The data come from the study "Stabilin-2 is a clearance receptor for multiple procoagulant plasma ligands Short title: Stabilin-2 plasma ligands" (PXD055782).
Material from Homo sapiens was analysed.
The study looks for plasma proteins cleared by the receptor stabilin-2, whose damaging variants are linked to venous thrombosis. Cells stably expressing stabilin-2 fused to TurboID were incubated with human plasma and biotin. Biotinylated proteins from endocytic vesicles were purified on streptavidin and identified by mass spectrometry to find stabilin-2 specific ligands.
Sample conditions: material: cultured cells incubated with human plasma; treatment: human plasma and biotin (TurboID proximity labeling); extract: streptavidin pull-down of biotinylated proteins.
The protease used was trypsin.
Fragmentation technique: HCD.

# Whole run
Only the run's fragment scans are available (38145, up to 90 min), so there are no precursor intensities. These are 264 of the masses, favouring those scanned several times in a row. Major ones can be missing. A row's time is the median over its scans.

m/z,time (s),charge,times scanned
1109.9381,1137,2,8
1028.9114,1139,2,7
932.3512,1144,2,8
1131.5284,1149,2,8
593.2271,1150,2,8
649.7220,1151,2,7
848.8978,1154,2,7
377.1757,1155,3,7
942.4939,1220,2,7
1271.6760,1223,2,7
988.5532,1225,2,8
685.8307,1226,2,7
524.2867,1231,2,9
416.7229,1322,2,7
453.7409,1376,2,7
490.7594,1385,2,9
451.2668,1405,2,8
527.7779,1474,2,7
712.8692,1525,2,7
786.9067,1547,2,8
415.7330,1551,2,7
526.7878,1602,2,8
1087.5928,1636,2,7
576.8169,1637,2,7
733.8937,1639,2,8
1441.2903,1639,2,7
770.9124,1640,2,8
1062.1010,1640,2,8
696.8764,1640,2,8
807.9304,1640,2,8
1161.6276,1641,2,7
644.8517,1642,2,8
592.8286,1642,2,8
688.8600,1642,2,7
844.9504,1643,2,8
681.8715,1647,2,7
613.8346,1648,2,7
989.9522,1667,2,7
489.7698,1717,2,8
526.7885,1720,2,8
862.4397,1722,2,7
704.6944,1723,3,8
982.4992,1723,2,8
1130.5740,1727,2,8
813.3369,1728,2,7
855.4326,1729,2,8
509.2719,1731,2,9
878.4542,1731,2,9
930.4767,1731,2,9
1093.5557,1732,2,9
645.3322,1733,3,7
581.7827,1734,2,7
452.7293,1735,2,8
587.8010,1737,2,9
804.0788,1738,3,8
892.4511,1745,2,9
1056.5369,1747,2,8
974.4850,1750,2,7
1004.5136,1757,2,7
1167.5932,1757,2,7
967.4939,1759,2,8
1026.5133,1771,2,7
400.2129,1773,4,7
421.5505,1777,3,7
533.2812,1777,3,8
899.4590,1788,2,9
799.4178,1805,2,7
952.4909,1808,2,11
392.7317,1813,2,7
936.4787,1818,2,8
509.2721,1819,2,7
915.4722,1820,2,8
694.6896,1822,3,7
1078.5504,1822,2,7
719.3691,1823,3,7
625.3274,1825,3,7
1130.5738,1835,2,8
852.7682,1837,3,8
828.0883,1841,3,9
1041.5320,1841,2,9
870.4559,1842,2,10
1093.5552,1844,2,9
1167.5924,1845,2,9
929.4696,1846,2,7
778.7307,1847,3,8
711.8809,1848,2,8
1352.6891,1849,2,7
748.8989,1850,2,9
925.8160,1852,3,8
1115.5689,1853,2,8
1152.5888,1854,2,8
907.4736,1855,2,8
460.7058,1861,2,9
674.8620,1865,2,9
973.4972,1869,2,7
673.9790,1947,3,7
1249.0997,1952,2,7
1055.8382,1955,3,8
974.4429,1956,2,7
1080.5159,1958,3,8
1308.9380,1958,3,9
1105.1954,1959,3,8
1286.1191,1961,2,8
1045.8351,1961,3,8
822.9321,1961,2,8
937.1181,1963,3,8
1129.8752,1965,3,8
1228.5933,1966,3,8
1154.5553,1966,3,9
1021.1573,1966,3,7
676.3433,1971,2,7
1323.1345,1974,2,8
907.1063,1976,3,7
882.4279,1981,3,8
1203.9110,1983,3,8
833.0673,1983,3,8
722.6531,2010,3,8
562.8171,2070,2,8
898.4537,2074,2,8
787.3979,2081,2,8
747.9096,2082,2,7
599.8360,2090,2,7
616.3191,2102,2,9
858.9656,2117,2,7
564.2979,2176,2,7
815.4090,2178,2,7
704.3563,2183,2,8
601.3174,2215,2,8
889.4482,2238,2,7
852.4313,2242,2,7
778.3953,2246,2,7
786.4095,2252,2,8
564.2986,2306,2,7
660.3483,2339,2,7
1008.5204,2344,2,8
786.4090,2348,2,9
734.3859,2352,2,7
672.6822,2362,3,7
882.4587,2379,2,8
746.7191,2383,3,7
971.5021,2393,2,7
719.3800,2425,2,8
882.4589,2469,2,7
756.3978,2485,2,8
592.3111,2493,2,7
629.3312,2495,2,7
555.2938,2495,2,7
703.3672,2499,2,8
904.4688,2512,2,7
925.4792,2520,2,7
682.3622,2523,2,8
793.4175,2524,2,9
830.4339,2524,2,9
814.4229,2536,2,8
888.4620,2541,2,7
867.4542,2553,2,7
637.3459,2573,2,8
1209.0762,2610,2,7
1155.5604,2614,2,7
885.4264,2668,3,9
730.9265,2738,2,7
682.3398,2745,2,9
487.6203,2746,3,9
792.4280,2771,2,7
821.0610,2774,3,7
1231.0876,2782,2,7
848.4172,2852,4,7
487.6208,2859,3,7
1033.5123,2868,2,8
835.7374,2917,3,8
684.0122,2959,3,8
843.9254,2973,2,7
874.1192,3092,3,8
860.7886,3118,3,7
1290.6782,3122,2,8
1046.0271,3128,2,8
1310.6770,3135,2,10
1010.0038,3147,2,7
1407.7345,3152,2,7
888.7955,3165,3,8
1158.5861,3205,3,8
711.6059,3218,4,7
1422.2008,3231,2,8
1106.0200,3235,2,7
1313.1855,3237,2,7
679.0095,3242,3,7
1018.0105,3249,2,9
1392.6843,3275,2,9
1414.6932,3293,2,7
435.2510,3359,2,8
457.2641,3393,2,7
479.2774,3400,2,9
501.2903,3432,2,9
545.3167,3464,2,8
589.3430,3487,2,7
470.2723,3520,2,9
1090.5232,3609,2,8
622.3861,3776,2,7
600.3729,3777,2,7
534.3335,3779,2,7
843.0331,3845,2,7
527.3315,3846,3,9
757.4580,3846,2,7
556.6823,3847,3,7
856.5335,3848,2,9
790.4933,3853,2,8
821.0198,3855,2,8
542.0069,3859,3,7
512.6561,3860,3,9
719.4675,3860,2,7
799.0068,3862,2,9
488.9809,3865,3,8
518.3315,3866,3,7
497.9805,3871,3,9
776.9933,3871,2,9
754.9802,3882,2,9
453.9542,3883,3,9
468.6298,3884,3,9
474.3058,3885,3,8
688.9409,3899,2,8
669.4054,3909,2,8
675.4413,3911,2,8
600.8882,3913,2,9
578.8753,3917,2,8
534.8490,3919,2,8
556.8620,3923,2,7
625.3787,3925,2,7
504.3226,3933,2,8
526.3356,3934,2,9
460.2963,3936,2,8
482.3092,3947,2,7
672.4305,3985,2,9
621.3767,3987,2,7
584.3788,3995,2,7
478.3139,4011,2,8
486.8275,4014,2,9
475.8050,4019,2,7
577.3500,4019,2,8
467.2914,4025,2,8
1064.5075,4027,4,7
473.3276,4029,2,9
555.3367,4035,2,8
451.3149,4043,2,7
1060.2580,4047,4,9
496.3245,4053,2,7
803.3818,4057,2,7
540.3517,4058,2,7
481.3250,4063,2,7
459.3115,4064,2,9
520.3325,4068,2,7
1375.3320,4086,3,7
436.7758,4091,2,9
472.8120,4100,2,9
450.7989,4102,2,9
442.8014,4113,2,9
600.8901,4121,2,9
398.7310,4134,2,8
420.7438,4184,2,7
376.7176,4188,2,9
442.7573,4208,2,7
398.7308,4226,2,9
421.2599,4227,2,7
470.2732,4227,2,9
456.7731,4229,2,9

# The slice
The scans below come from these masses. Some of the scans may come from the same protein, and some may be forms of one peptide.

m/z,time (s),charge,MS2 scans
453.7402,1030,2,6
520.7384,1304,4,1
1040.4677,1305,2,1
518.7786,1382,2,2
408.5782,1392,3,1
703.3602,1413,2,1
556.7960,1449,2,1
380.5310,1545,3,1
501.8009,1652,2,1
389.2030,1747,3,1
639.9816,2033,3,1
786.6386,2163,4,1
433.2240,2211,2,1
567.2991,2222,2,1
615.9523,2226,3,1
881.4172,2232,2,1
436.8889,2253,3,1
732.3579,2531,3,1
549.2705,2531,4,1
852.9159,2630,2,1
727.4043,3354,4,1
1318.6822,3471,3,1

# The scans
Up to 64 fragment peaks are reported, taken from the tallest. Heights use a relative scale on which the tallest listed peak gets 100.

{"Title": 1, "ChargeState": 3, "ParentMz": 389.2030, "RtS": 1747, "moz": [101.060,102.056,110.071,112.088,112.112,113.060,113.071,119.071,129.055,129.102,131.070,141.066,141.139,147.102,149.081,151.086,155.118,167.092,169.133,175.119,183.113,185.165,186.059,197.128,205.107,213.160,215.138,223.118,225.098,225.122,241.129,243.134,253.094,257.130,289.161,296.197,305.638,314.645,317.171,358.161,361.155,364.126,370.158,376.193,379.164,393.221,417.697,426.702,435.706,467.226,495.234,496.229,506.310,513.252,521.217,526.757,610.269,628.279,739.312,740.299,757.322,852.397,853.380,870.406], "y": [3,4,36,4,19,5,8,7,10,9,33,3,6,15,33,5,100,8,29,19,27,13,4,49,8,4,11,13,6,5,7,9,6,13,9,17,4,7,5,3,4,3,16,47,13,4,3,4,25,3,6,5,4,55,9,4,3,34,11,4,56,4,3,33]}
Peptide call: [Delta:H(2)C(2)]-LGVIEDHSNR (85%)
Protein: Endoplasmin (HSP90B1, P14625) (or a close relative)
Interpreted peaks: 102.056 E immonium, 110.071 H immonium, 112.088 R-NH3 immonium, 112.112 a1, 169.133 a2, 175.119 y1, 185.165 int VI-CO, 197.128 b2, 213.160 int VI, 215.138 int IE-CO, 225.098 int HS, 225.122 int IE-H2O, 243.134 int IE, 253.094 int DH, 257.130 y4^2, 289.161 y2, 296.197 b3, 305.638 y5-H2O^2, 314.645 y5^2, 358.161 int IED, 370.158 y6-H2O^2, 376.193 y3, 379.164 y6^2, 426.702 y7-H2O^2, 435.706 y7^2, 496.229 y4-NH3, 513.252 y4, 610.269 y5-H2O, 628.279 y5, 739.312 y6-H2O, 740.299 y6-NH3, 757.322 y6, 852.397 y7-H2O, 853.380 y7-NH3, 870.406 y7

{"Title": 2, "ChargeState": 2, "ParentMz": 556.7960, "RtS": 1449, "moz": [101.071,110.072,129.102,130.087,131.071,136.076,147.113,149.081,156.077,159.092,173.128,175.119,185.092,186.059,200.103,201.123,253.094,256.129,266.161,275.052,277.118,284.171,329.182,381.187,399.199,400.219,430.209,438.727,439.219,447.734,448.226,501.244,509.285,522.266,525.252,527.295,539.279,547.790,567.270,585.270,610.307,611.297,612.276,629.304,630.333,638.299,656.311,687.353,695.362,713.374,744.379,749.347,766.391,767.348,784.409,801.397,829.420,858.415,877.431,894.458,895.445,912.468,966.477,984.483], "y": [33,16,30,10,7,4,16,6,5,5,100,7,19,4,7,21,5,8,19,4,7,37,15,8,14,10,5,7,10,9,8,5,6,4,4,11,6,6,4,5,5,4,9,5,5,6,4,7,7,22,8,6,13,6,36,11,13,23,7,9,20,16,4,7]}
Peptide call: SLQAWKDHK (99%)
Protein: Extracellular sulfatase Sulf-2 (SULF2, Q8IWU5)
Interpreted peaks: 101.071 Q immonium, 110.072 H immonium, 129.102 y1-H2O, 130.087 y1-NH3, 147.113 y1, 159.092 W immonium, 173.128 a2, 200.103 int QA, 201.123 b2, 253.094 int DH, 266.161 y2-H2O, 284.171 y2, 329.182 b3, 381.187 y3-H2O, 399.199 y3, 400.219 b4, 430.209 int WKD, 447.734 y7-H2O^2, 448.226 y7-NH3^2, 501.244 int AWKD, 509.285 y4-H2O, 527.295 y4, 547.790 precursor-H2O^2, 567.270 int WKDH, 695.362 y5-H2O, 713.374 y5, 784.409 y6, 829.420 b7, 894.458 y7-H2O, 895.445 y7-NH3, 912.468 y7, 966.477 b8

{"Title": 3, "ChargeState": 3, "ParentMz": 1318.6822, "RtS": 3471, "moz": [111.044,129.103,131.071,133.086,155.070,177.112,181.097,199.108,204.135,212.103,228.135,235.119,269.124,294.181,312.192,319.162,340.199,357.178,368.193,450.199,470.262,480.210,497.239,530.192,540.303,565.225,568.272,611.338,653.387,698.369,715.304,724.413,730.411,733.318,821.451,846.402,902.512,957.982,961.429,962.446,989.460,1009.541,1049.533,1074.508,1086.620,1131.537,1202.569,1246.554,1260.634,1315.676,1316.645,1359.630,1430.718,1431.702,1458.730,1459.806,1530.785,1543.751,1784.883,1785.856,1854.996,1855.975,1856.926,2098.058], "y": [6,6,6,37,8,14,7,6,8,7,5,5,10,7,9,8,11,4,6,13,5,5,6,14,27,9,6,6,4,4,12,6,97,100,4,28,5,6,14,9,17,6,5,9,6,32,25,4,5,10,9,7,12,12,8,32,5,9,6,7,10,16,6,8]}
Peptide call: GPNVEAGC[Carbamidomethyl]LNPHIVLNIDLAPTILDIAGLDIPADMDGK selected as M+2 (98%)
Protein: Extracellular sulfatase Sulf-2 (SULF2, Q8IWU5)
Interpreted peaks: 129.103 y1-H2O, 181.097 int PT-H2O, 199.108 int PT, 204.135 y2, 212.103 int PN, 228.135 int LN, 235.119 int PH, 269.124 b3, 294.181 int PTI-H2O, 312.192 int PTI, 319.162 y3, 340.199 a4, 357.178 int VEAG, 368.193 b4, 450.199 y4, 480.210 b5-NH3, 497.239 b5, 530.192 int PADMD, 540.303 int PTILD, 565.225 y5, 568.272 b6, 653.387 int PTILDI, 715.304 y7-H2O, 733.318 y7, 846.402 y8, 961.429 y9, 1049.533 b20^2, 1074.508 y10, 1131.537 y11, 1202.569 y12, 1246.554 b12, 1315.676 y13, 1359.630 b13, 1430.718 a14, 1458.730 b14, 1543.751 y15, 2098.058 b20

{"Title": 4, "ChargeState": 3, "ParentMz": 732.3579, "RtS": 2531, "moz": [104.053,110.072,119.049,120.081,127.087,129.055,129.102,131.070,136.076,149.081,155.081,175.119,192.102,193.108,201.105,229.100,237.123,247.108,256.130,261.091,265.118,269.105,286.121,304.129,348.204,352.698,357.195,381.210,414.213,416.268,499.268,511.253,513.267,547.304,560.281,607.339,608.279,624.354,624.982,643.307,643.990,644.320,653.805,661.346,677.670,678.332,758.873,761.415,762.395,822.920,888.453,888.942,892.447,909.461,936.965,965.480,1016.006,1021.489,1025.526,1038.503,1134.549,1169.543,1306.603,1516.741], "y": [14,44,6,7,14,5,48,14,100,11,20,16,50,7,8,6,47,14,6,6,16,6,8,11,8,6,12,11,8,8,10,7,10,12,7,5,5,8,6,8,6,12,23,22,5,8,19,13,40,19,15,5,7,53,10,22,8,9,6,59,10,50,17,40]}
Peptide call: YTGPMKPIHMEFTNMLQR selected as M+1 (99%)
Protein: Extracellular sulfatase Sulf-2 (SULF2, Q8IWU5)
Interpreted peaks: 104.053 M immonium, 110.072 H immonium, 120.081 F immonium, 127.087 int GP-CO, 136.076 Y immonium, 155.081 int GP, 175.119 y1, 201.105 int PM-CO, 229.100 int PM, 237.123 a2, 247.108 b2-H2O, 256.130 int TGP, 261.091 int ME, 265.118 b2, 269.105 int HM, 286.121 int GPM, 304.129 b3-H2O, 348.204 int PIH, 357.195 int PMK, 513.267 b9^2, 547.304 y4, 624.982 y15^3, 643.307 b11^2, 643.990 y16^3, 644.320 y5-NH3, 653.805 y10^2, 661.346 y5, 677.670 y17^3, 678.332 b6, 758.873 y12^2, 762.395 y6, 822.920 y13^2, 909.461 y7, 936.965 y15^2, 965.480 y16^2, 1016.006 y17^2, 1025.526 b9, 1038.503 y8, 1169.543 y9, 1306.603 y10, 1516.741 y12

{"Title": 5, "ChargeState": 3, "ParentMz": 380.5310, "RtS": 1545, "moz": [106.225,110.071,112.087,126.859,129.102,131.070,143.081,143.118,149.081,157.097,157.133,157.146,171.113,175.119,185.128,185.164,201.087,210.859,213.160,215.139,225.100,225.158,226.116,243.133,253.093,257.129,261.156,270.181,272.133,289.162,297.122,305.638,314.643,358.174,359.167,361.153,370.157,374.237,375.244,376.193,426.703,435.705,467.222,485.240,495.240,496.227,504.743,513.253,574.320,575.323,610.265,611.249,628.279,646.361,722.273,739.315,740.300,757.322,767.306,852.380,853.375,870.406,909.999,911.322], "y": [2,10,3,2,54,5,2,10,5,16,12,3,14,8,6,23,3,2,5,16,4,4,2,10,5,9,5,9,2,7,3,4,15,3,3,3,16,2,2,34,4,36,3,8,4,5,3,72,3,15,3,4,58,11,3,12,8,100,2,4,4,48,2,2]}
Against scan 1, the neutral mass is about 26.02 Da lighter. Shared peaks include scan 1's y3, y4, y4^2, y5, y5^2, y6, y7 and y7^2. Shifted by that mass: scan 1's b2 to 171.113, b3 to 270.181.
Peptide call: LGVIEDHSNR (99%)
Protein: Endoplasmin (HSP90B1, P14625) (or a close relative)
Interpreted peaks: 110.071 H immonium, 112.087 R-NH3 immonium, 129.102 int GV-CO, 143.118 a2, 157.097 int GV, 171.113 b2, 175.119 y1, 185.164 int VI-CO, 213.160 int VI, 215.139 int IE-CO, 225.100 int HS, 243.133 int IE, 253.093 int DH, 257.129 y4^2, 270.181 b3, 272.133 y2-NH3, 289.162 y2, 305.638 y5-H2O^2, 314.643 y5^2, 359.167 y3-NH3, 370.157 y6-H2O^2, 376.193 y3, 426.703 y7-H2O^2, 435.705 y7^2, 485.240 y8^2, 495.240 y4-H2O, 496.227 y4-NH3, 504.743 y9-H2O^2, 513.253 y4, 610.265 y5-H2O, 611.249 y5-NH3, 628.279 y5, 739.315 y6-H2O, 740.300 y6-NH3, 757.322 y6, 853.375 y7-NH3, 870.406 y7

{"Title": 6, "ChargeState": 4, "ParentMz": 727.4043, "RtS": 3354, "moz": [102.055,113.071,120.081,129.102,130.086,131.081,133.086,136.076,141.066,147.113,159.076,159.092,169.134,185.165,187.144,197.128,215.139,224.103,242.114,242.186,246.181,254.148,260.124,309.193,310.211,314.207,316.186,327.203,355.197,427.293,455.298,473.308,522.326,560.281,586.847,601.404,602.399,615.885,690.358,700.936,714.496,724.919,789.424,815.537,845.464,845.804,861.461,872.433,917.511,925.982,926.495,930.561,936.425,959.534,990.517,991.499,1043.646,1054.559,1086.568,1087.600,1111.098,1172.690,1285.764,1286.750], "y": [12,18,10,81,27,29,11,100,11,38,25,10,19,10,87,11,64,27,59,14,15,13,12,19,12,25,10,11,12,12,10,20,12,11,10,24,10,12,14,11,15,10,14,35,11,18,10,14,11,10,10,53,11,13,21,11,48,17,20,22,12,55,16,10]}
Peptide call: GTTITLVLKEEASDYLELDTIKNLVK (99%)
Protein: Endoplasmin (HSP90B1, P14625)
Interpreted peaks: 102.055 E immonium, 129.102 y1-H2O, 130.086 y1-NH3, 131.081 a2, 136.076 Y immonium, 141.066 b2-H2O, 147.113 y1, 159.076 b2, 187.144 int TI-CO, 197.128 int TI-H2O, 215.139 int TI, 242.114 b3-H2O, 242.186 int LK, 246.181 y2, 260.124 b3, 314.207 int TLV, 316.186 int TTI, 327.203 int NLV, 355.197 b4-H2O, 427.293 int ITLV, 455.298 b9-H2O^2, 473.308 y4, 522.326 y9^2, 586.847 y10^2, 601.404 y5, 714.496 y6, 724.919 y12^2, 815.537 y7, 845.464 y22^3, 845.804 y22^3 13C, 861.461 y15^2, 925.982 y16^2, 930.561 y8, 990.517 y17^2, 1043.646 y9, 1054.559 y18^2, 1111.098 y19^2, 1172.690 y10, 1285.764 y11

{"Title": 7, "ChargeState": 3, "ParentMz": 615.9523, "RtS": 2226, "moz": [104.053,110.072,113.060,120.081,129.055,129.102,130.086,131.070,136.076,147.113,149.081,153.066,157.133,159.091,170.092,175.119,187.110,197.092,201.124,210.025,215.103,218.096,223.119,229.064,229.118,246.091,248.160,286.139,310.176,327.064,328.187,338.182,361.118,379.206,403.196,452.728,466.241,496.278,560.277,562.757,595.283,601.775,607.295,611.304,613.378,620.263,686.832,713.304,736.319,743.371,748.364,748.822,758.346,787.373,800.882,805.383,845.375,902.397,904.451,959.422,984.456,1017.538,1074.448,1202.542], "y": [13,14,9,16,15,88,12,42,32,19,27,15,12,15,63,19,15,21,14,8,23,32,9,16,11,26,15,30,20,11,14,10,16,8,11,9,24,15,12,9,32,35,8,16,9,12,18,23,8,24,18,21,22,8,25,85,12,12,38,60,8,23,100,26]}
Peptide call: NMDLGLKDGGSYEQYR (99%)
Protein: Extracellular sulfatase Sulf-2 (SULF2, Q8IWU5)
Interpreted peaks: 104.053 M immonium, 136.076 Y immonium, 175.119 y1, 218.096 a2, 229.064 b2-NH3, 246.091 b2, 286.139 int DLG, 338.182 y2, 361.118 b3, 466.241 y3, 595.283 y4, 601.775 y10^2, 686.832 y12^2, 743.371 y13^2, 758.346 y5, 800.882 y14^2, 845.375 y6, 902.397 y7, 959.422 y8, 1074.448 y9, 1202.542 y10

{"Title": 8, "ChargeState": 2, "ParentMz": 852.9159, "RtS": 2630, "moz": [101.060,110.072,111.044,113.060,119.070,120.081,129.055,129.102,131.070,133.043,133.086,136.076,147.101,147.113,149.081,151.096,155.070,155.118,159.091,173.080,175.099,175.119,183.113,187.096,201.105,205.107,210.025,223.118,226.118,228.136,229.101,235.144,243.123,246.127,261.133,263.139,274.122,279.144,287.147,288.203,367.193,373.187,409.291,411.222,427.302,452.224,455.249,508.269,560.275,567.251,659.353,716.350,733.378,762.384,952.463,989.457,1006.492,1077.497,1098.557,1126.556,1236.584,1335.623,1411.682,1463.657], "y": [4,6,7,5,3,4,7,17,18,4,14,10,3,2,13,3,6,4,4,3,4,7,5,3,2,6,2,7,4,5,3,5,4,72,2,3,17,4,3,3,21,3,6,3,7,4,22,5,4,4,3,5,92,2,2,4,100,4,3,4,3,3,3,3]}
Peptide call: LKEEQWEVEDLMR (85%)
Protein: ER degradation-enhancing alpha-mannosidase-like protein 2 (EDEM2, Q9BV94)
Interpreted peaks: 159.091 W immonium, 175.119 y1, 373.187 y6-NH3^2, 762.384 y6, 1077.497 y8, 1463.657 y11

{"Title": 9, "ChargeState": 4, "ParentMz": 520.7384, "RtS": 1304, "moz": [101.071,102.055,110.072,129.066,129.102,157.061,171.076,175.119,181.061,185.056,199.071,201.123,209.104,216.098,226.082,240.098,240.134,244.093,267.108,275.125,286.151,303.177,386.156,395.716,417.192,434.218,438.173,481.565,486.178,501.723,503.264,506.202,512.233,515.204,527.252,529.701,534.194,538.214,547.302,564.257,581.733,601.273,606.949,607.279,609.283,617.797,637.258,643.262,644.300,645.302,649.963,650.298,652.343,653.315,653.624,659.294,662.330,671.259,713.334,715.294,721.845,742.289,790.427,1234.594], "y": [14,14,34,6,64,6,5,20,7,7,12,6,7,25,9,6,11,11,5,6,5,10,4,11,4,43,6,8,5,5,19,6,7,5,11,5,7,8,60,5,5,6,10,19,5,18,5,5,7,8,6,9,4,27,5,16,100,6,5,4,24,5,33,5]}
Peptide call: NEQEHHAGGDSQKDIMQR (99%)
Protein: N-acetylgalactosaminyltransferase 7 (GALNT7, Q86SF2)
Interpreted peaks: 101.071 Q immonium, 102.055 E immonium, 110.072 H immonium, 129.066 int AG, 175.119 y1, 209.104 int HA, 216.098 a2, 226.082 b2-H2O, 244.093 b2, 267.108 int EH, 275.125 int HH, 286.151 y2-NH3, 303.177 y2, 395.716 y6^2, 417.192 y3-NH3, 434.218 y3, 481.565 y13^3, 503.264 y8^2, 527.252 y14^3, 529.701 b10-NH3^2, 538.214 b10^2, 547.302 y4, 581.733 b11^2, 609.283 y11-NH3^2, 617.797 y11^2, 645.302 y5-NH3, 653.315 y12^2, 662.330 y5, 713.334 y13-NH3^2, 721.845 y13^2, 790.427 y6, 1234.594 y11

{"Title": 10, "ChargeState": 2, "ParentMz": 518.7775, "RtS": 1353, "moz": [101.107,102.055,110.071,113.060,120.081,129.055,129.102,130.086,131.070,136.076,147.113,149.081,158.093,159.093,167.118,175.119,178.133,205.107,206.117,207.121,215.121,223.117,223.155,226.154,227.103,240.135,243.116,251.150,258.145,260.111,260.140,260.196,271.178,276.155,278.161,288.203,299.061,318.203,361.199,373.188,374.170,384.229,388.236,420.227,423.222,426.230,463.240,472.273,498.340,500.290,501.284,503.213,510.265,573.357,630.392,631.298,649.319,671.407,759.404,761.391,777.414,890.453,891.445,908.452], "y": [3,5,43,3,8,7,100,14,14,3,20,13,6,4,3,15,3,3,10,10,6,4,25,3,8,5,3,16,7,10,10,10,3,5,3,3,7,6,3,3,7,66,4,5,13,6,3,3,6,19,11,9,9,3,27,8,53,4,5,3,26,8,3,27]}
Peptide call: KMKPEFEK (99%)
Protein: Protein disulfide-isomerase A5 (PDIA5, Q14554)
Interpreted peaks: 101.107 a1, 102.055 E immonium, 120.081 F immonium, 129.102 y1-H2O, 130.086 y1-NH3, 147.113 y1, 243.116 b2-NH3, 258.145 y2-H2O, 260.140 b2, 276.155 y2, 374.170 int PEF, 388.236 b3, 423.222 y3, 503.213 int PEFE, 510.265 precursor-NH3^2, 631.298 y5-H2O, 649.319 y5, 759.404 y6-H2O, 761.391 b6, 777.414 y6, 890.453 b7, 908.452 y7

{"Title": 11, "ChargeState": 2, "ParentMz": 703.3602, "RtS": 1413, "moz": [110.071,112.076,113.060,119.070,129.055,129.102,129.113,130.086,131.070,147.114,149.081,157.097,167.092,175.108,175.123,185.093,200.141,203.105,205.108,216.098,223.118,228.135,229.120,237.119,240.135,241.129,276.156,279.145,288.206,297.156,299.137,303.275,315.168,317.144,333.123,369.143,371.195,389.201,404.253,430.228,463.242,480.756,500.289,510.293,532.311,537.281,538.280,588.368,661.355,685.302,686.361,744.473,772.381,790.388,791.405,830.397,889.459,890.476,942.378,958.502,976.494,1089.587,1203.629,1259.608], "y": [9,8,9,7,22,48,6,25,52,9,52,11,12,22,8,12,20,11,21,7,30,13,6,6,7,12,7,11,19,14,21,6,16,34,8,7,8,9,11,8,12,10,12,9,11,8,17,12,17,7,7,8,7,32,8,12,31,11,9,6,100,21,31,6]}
Peptide call: TTNLSVEEQKEK (99%)
Protein: Polypeptide N-acetylgalactosaminyltransferase 3 (GALNT3, Q14435)
Interpreted peaks: 129.102 y1-H2O, 130.086 y1-NH3, 147.114 y1, 175.108 a2, 185.093 b2-H2O, 200.141 int NL-CO, 203.105 b2, 216.098 int TN, 228.135 int NL, 229.120 int VE, 276.156 y2, 297.156 int NLS-H2O, 299.137 b3-H2O, 315.168 int NLS, 317.144 b3, 404.253 y3, 430.228 b4, 532.311 y4, 661.355 y5, 772.381 y6-H2O, 790.388 y6, 889.459 y7, 958.502 y8-H2O, 976.494 y8, 1089.587 y9, 1203.629 y10, 1259.608 b11

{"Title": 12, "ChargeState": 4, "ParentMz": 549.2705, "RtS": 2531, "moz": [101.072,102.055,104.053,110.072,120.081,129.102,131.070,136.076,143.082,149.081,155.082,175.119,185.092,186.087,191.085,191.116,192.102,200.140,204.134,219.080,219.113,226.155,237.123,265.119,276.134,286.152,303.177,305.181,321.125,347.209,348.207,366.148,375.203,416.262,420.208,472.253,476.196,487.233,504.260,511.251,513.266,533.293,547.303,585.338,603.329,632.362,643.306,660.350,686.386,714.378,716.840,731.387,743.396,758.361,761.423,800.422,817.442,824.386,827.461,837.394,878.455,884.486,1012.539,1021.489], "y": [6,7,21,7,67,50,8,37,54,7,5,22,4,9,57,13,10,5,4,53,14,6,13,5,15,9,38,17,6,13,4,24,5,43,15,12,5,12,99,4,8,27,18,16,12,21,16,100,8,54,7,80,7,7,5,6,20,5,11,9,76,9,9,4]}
Peptide call: YTGPMKPIHMEFTNMLQR (90%)
Protein: Extracellular sulfatase Sulf-2 (SULF2, Q8IWU5)
Interpreted peaks: 101.072 Q immonium, 102.055 E immonium, 104.053 M immonium, 110.072 H immonium, 120.081 F immonium, 136.076 Y immonium, 175.119 y1, 237.123 a2, 265.119 b2, 286.152 y2-NH3, 303.177 y2, 416.262 y3, 487.233 int NMLQ, 504.260 b9-H2O^2, 513.266 b9^2, 547.303 y4, 643.306 b11^2, 716.840 b12^2, 758.361 b7-NH3, 824.386 b14^2
Apparently also in the isolation window: SREVLELGQVLDTGK (3+), giving 204.134 y2, 305.181 y3, 420.208 y4, 472.253 b4, 533.293 y5, 585.338 b5, 632.362 y6, 714.378 b6, 817.442 y8, 827.461 b7, 884.486 b8, 1012.539 b9

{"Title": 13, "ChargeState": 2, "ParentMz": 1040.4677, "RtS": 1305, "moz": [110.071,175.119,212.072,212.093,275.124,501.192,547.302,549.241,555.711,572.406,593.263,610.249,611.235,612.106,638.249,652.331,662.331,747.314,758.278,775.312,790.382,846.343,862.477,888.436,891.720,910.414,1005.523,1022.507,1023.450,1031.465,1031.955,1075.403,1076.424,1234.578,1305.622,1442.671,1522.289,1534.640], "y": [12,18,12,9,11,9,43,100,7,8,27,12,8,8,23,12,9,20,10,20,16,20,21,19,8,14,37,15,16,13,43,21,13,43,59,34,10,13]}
The same neutral mass as scan 9, at another charge and at about the same time. Shared peaks include scan 9's y1, y4, y5 and y11.
Peptide call: NEQEHHAGGDSQKDIMQR (90%)
Protein: N-acetylgalactosaminyltransferase 7 (GALNT7, Q86SF2)
Interpreted peaks: 110.071 H immonium, 175.119 y1, 275.124 int HH, 501.192 b4, 547.302 y4, 638.249 b5, 662.331 y5, 747.314 a6, 758.278 b6-NH3, 775.312 b6, 790.382 y14^2, 846.343 b7, 910.414 y16-NH3^2, 1005.523 y8, 1031.465 precursor-H2O^2, 1031.955 precursor-NH3^2, 1075.403 b10, 1234.578 y11, 1305.622 y12, 1442.671 y13

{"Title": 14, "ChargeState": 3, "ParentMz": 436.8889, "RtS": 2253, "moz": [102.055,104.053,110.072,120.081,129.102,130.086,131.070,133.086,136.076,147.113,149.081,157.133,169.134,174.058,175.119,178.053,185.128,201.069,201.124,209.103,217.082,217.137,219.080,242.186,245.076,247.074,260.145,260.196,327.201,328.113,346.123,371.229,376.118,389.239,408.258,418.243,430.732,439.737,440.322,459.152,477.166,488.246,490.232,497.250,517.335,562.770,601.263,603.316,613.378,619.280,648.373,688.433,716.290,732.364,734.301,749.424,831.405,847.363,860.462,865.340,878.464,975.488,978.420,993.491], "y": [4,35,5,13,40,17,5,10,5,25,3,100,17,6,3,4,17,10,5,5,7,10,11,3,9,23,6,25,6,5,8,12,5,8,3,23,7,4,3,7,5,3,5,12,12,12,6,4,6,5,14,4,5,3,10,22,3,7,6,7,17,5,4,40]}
Peptide call: ALMDETMKELK (99%)
Protein: Apolipoprotein E (APOE, P02649)
Interpreted peaks: 102.055 E immonium, 104.053 M immonium, 129.102 y1-H2O, 130.086 y1-NH3, 147.113 y1, 157.133 a2, 185.128 b2, 217.082 int DE-CO, 219.080 int MD-CO, 242.186 y2-H2O, 245.076 int DE, 247.074 int MD, 260.196 y2, 328.113 int DET-H2O, 346.123 int DET, 371.229 y3-H2O, 376.118 int MDE, 389.239 y3, 430.732 y7-H2O^2, 439.737 y7^2, 477.166 int MDET, 488.246 y8-H2O^2, 490.232 int ETMK, 497.250 y8^2, 517.335 y4, 562.770 y9^2, 648.373 y5, 749.424 y6, 860.462 y7-H2O, 878.464 y7, 975.488 y8-H2O, 993.491 y8

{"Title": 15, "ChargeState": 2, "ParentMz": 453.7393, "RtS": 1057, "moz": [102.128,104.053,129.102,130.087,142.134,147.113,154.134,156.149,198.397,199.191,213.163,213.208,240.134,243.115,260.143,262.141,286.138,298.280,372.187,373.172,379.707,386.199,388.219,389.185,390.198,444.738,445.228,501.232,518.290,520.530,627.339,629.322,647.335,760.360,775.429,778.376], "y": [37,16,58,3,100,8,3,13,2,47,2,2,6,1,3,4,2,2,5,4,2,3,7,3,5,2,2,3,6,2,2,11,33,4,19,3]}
Peptide call: MKEKQDK (99%)
Protein: Endoplasmin (HSP90B1, P14625) (or a close relative)
Interpreted peaks: 104.053 M immonium, 129.102 y1-H2O, 130.087 y1-NH3, 147.113 y1, 243.115 b2-NH3, 260.143 b2, 262.141 y2, 372.187 y3-H2O, 373.172 y3-NH3, 379.707 y6-NH3^2, 388.219 y6^2, 389.185 b3, 390.198 y3, 444.738 precursor-H2O^2, 445.228 precursor-NH3^2, 501.232 int EKQD, 518.290 y4, 629.322 y5-H2O, 647.335 y5, 760.360 b6, 775.429 y6

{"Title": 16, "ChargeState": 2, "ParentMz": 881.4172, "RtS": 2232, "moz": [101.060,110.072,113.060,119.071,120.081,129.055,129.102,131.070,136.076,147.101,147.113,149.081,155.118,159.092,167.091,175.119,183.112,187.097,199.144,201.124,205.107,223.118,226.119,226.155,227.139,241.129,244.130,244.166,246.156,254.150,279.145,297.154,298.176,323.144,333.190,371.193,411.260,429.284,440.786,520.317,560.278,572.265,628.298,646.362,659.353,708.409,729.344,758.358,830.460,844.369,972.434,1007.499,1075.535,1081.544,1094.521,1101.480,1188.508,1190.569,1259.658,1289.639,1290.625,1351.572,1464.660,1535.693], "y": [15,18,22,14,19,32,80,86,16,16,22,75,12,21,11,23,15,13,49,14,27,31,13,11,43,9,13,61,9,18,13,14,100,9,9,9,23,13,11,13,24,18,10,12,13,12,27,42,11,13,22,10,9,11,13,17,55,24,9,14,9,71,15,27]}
Peptide call: DNDKVDAQEENFLPK (90%)
Protein: Extracellular sulfatase Sulf-2 (SULF2, Q8IWU5)
Interpreted peaks: 120.081 F immonium, 129.102 y1-H2O, 147.113 y1, 226.155 y2-H2O, 227.139 y2-NH3, 244.166 y2, 572.265 b5, 1075.535 y9, 1190.569 y10, 1289.639 y11

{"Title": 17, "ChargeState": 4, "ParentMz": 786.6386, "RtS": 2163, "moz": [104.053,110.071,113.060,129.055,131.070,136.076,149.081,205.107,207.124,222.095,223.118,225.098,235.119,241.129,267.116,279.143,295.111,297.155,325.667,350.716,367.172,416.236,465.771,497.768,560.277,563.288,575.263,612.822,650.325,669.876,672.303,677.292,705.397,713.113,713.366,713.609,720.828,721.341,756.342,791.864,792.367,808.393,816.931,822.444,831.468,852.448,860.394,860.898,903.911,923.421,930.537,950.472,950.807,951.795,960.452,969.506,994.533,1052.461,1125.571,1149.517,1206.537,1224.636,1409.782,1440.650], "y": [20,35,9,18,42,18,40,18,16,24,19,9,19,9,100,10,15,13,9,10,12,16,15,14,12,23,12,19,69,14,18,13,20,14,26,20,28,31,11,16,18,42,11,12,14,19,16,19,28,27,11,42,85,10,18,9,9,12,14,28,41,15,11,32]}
Peptide call: MYPHRPVLMVISHAAPHGPEDSAPQYSR (99%)
Protein: Extracellular sulfatase Sulf-2 (SULF2, Q8IWU5)
Interpreted peaks: 104.053 M immonium, 110.071 H immonium, 136.076 Y immonium, 207.124 int PH-CO, 225.098 int SH, 235.119 int PH, 267.116 a2, 295.111 b2, 297.155 int APQ, 325.667 y5^2, 367.172 int SHAA, 497.768 b8^2, 563.288 b9^2, 575.263 y10^2, 612.822 b10^2, 650.325 y5, 672.303 y12^2, 713.113 y26^4, 713.366 y26^4 13C, 720.828 y13^2, 756.342 y14^2, 791.864 y15^2, 792.367 y15^2 13C, 808.393 y7, 816.931 b14^2, 852.448 b15^2, 860.394 y16^2, 860.898 y16^2 13C, 903.911 y17^2, 923.421 y8, 950.472 y26^3, 950.807 y26^3 13C, 960.452 y18^2, 969.506 b17^2, 994.533 b8, 1052.461 y9, 1125.571 b9, 1149.517 y10, 1206.537 y11, 1224.636 b10, 1440.650 y13

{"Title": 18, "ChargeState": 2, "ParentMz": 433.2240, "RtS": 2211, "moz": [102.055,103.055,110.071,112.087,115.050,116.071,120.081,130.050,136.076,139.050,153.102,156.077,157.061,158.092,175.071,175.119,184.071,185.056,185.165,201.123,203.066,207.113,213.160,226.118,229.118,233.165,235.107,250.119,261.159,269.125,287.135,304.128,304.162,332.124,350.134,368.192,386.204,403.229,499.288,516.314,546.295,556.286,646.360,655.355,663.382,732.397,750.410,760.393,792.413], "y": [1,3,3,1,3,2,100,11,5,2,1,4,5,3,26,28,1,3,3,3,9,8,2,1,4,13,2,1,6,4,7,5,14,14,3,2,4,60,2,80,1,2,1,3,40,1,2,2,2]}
Peptide call: DSFLVER (99%)
Protein: Extracellular sulfatase Sulf-2 (SULF2, Q8IWU5)
Interpreted peaks: 102.055 E immonium, 112.087 R-NH3 immonium, 120.081 F immonium, 158.092 y1-NH3, 175.071 a2, 175.119 y1, 185.056 b2-H2O, 185.165 int LV-CO, 201.123 int VE-CO, 203.066 b2, 207.113 int SF-CO, 213.160 int LV, 229.118 int VE, 233.165 int FL-CO, 235.107 int SF, 261.159 int FL, 287.135 y2-NH3, 304.162 y2, 332.124 b3-H2O, 350.134 b3, 386.204 y3-NH3, 403.229 y3, 499.288 y4-NH3, 516.314 y4, 646.360 y5-NH3, 663.382 y5, 732.397 y6-H2O, 750.410 y6

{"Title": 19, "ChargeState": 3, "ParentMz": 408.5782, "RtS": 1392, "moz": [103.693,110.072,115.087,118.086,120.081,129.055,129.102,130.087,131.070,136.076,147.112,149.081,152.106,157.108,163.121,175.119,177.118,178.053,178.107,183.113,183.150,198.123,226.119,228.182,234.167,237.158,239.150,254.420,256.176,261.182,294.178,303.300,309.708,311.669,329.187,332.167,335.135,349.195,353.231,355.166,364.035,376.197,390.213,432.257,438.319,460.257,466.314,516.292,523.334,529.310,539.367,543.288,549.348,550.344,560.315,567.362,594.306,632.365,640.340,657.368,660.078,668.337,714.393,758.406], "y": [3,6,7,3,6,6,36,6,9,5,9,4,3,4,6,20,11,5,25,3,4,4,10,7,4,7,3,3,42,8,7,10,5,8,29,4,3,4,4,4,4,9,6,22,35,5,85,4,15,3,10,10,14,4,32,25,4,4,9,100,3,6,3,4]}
Peptide call: RVPLTPQEKR (99%)
Protein: N-acetylgalactosaminyltransferase 7 (GALNT7, Q86SF2)
Interpreted peaks: 120.081 b2-NH3^2, 157.108 y1-H2O, 175.119 y1, 177.118 b3^2, 198.123 int PQ-CO, 226.119 int PQ, 228.182 a2, 239.150 b2-NH3, 256.176 b2, 329.187 y5^2, 353.231 b3, 432.257 y3, 438.319 a4, 466.314 b4, 539.367 a5, 543.288 y4-NH3, 549.348 b5-H2O, 560.315 y4, 567.362 b5, 640.340 y5-NH3, 657.368 y5, 758.406 y6

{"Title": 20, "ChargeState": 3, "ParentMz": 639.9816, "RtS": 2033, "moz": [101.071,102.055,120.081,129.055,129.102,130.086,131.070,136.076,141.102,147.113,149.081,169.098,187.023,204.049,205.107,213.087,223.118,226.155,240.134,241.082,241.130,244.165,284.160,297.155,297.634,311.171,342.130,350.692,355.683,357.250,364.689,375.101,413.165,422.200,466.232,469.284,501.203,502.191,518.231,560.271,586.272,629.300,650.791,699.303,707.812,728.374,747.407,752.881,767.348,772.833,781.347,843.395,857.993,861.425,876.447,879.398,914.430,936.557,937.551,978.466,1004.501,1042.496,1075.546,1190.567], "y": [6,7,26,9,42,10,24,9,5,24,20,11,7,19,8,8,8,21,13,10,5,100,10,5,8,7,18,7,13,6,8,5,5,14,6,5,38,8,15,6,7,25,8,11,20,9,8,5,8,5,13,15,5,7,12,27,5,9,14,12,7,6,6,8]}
Relative to scan 16, the neutral mass is about 156.10 Da heavier. Recurring here: that scan's y1, y2, y9 and y10. Moved by the same mass: that scan's b5 to 728.374 (b6 here).
Peptide call: RDNDKVDAQEENFLPK (99%)
Protein: Extracellular sulfatase Sulf-2 (SULF2, Q8IWU5)
Interpreted peaks: 101.071 Q immonium, 102.055 E immonium, 120.081 F immonium, 129.102 y1-H2O, 130.086 y1-NH3, 147.113 y1, 226.155 y2-H2O, 244.165 y2, 355.683 b6-H2O^2, 357.250 y3, 364.689 b6^2, 422.200 b7^2, 501.203 b4, 586.272 b10^2, 629.300 b5, 650.791 b11^2, 699.303 b12-NH3^2, 707.812 b12^2, 728.374 b6, 747.407 y6, 772.833 b13-NH3^2, 781.347 b13^2, 843.395 b7, 876.447 y7, 914.430 b8, 1004.501 y8, 1042.496 b9, 1075.546 y9, 1190.567 y10

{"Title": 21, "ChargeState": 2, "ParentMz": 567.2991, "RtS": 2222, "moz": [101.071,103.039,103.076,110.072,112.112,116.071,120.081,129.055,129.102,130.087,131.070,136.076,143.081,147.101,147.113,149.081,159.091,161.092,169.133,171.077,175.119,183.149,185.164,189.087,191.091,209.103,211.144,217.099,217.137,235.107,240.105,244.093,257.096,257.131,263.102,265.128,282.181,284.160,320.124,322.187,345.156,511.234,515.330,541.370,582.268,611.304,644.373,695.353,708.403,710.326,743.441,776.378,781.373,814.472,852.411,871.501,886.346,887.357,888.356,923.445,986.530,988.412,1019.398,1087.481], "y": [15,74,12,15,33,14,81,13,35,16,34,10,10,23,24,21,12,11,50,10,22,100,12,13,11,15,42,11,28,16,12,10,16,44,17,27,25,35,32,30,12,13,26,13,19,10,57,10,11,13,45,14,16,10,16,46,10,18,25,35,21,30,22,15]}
Peptide call: FDGAVEAVAVR (99%)
Protein: Mannosyl-oligosaccharide 1,2-alpha-mannosidase IB (MAN1A2, O60476)
Interpreted peaks: 120.081 F immonium, 175.119 y1, 235.107 a2, 244.093 int DGA, 263.102 b2, 320.124 b3, 515.330 y5, 644.373 y6, 743.441 y7, 814.472 y8, 871.501 y9, 986.530 y10

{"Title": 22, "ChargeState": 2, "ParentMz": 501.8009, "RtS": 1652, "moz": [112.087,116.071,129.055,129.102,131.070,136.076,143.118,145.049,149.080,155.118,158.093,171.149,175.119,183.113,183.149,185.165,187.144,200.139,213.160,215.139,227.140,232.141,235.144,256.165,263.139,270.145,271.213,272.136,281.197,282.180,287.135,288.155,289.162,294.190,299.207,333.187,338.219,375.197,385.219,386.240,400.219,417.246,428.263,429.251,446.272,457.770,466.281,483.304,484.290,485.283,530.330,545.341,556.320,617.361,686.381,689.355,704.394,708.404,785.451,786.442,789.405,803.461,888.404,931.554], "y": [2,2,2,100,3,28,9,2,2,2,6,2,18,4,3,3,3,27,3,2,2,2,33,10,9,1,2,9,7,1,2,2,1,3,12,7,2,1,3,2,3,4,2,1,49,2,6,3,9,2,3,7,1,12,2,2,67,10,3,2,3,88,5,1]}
Peptide call: AKVSSLIER (99%)
Protein: Protein disulfide-isomerase A5 (PDIA5, Q14554)
Interpreted peaks: 112.087 R-NH3 immonium, 158.093 y1-NH3, 175.119 y1, 183.113 b2-NH3, 200.139 b2, 270.145 int SSL-H2O, 271.213 a3, 281.197 b3-H2O, 282.180 b3-NH3, 287.135 y2-NH3, 288.155 int SSL, 299.207 b3, 386.240 b4, 400.219 y3-NH3, 417.246 y3, 457.770 y8-NH3^2, 466.281 y8^2, 530.330 y4, 617.361 y5, 686.381 y6-H2O, 704.394 y6, 785.451 y7-H2O, 786.442 y7-NH3, 803.461 y7, 931.554 y8

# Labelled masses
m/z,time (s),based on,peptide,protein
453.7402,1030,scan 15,MKEKQDK,HSP90B1 (or a close relative)
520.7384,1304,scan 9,NEQEHHAGGDSQKDIMQR,GALNT7
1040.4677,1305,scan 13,NEQEHHAGGDSQKDIMQR,GALNT7
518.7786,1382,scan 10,KMKPEFEK,PDIA5
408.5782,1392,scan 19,RVPLTPQEKR,GALNT7
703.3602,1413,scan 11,TTNLSVEEQKEK,GALNT3
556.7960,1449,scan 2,SLQAWKDHK,SULF2
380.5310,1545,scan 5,LGVIEDHSNR,HSP90B1 (or a close relative)
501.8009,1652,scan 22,AKVSSLIER,PDIA5
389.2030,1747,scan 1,[Delta:H(2)C(2)]-LGVIEDHSNR,HSP90B1 (or a close relative)
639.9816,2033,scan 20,RDNDKVDAQEENFLPK,SULF2
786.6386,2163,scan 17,MYPHRPVLMVISHAAPHGPEDSAPQYSR,SULF2
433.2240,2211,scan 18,DSFLVER,SULF2
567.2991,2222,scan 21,FDGAVEAVAVR,MAN1A2
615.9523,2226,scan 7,NMDLGLKDGGSYEQYR,SULF2
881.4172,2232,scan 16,DNDKVDAQEENFLPK,SULF2
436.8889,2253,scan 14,ALMDETMKELK,APOE
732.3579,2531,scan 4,YTGPMKPIHMEFTNMLQR selected as M+1,SULF2
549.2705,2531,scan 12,YTGPMKPIHMEFTNMLQR,SULF2
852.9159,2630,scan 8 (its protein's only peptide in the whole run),LKEEQWEVEDLMR,EDEM2 (rests on one peptide)
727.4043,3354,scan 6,GTTITLVLKEEASDYLELDTIKNLVK,HSP90B1
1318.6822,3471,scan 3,GPNVEAGC[Carbamidomethyl]LNPHIVLNIDLAPTILDIAGLDIPADMDGK selected as M+2,SULF2

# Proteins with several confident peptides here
- Scans 1, 5, 6 and 15: 3 peptides of Endoplasmin (HSP90B1, P14625). These scans cover residues 244-269, 494-503 and 531-537 of its 803 residues. 2 of the peptides could also come from a close relative.
- Scans 2, 3, 4, 7, 12, 16, 17, 18 and 20: 8 peptides of Extracellular sulfatase Sulf-2 (SULF2, Q8IWU5). These scans cover residues 210-237, 264-281, 347-384, 410-416, 423-438, 620-628 and 828-843 of its 870 residues.
- Scans 9, 13 and 19: 2 peptides of N-acetylgalactosaminyltransferase 7 (GALNT7, Q86SF2). These scans cover residues 93-110 and 364-373 of its 657 residues.
- Scans 10 and 22: 2 peptides of Protein disulfide-isomerase A5 (PDIA5, Q14554). These scans cover residues 24-32 and 310-317 of its 519 residues.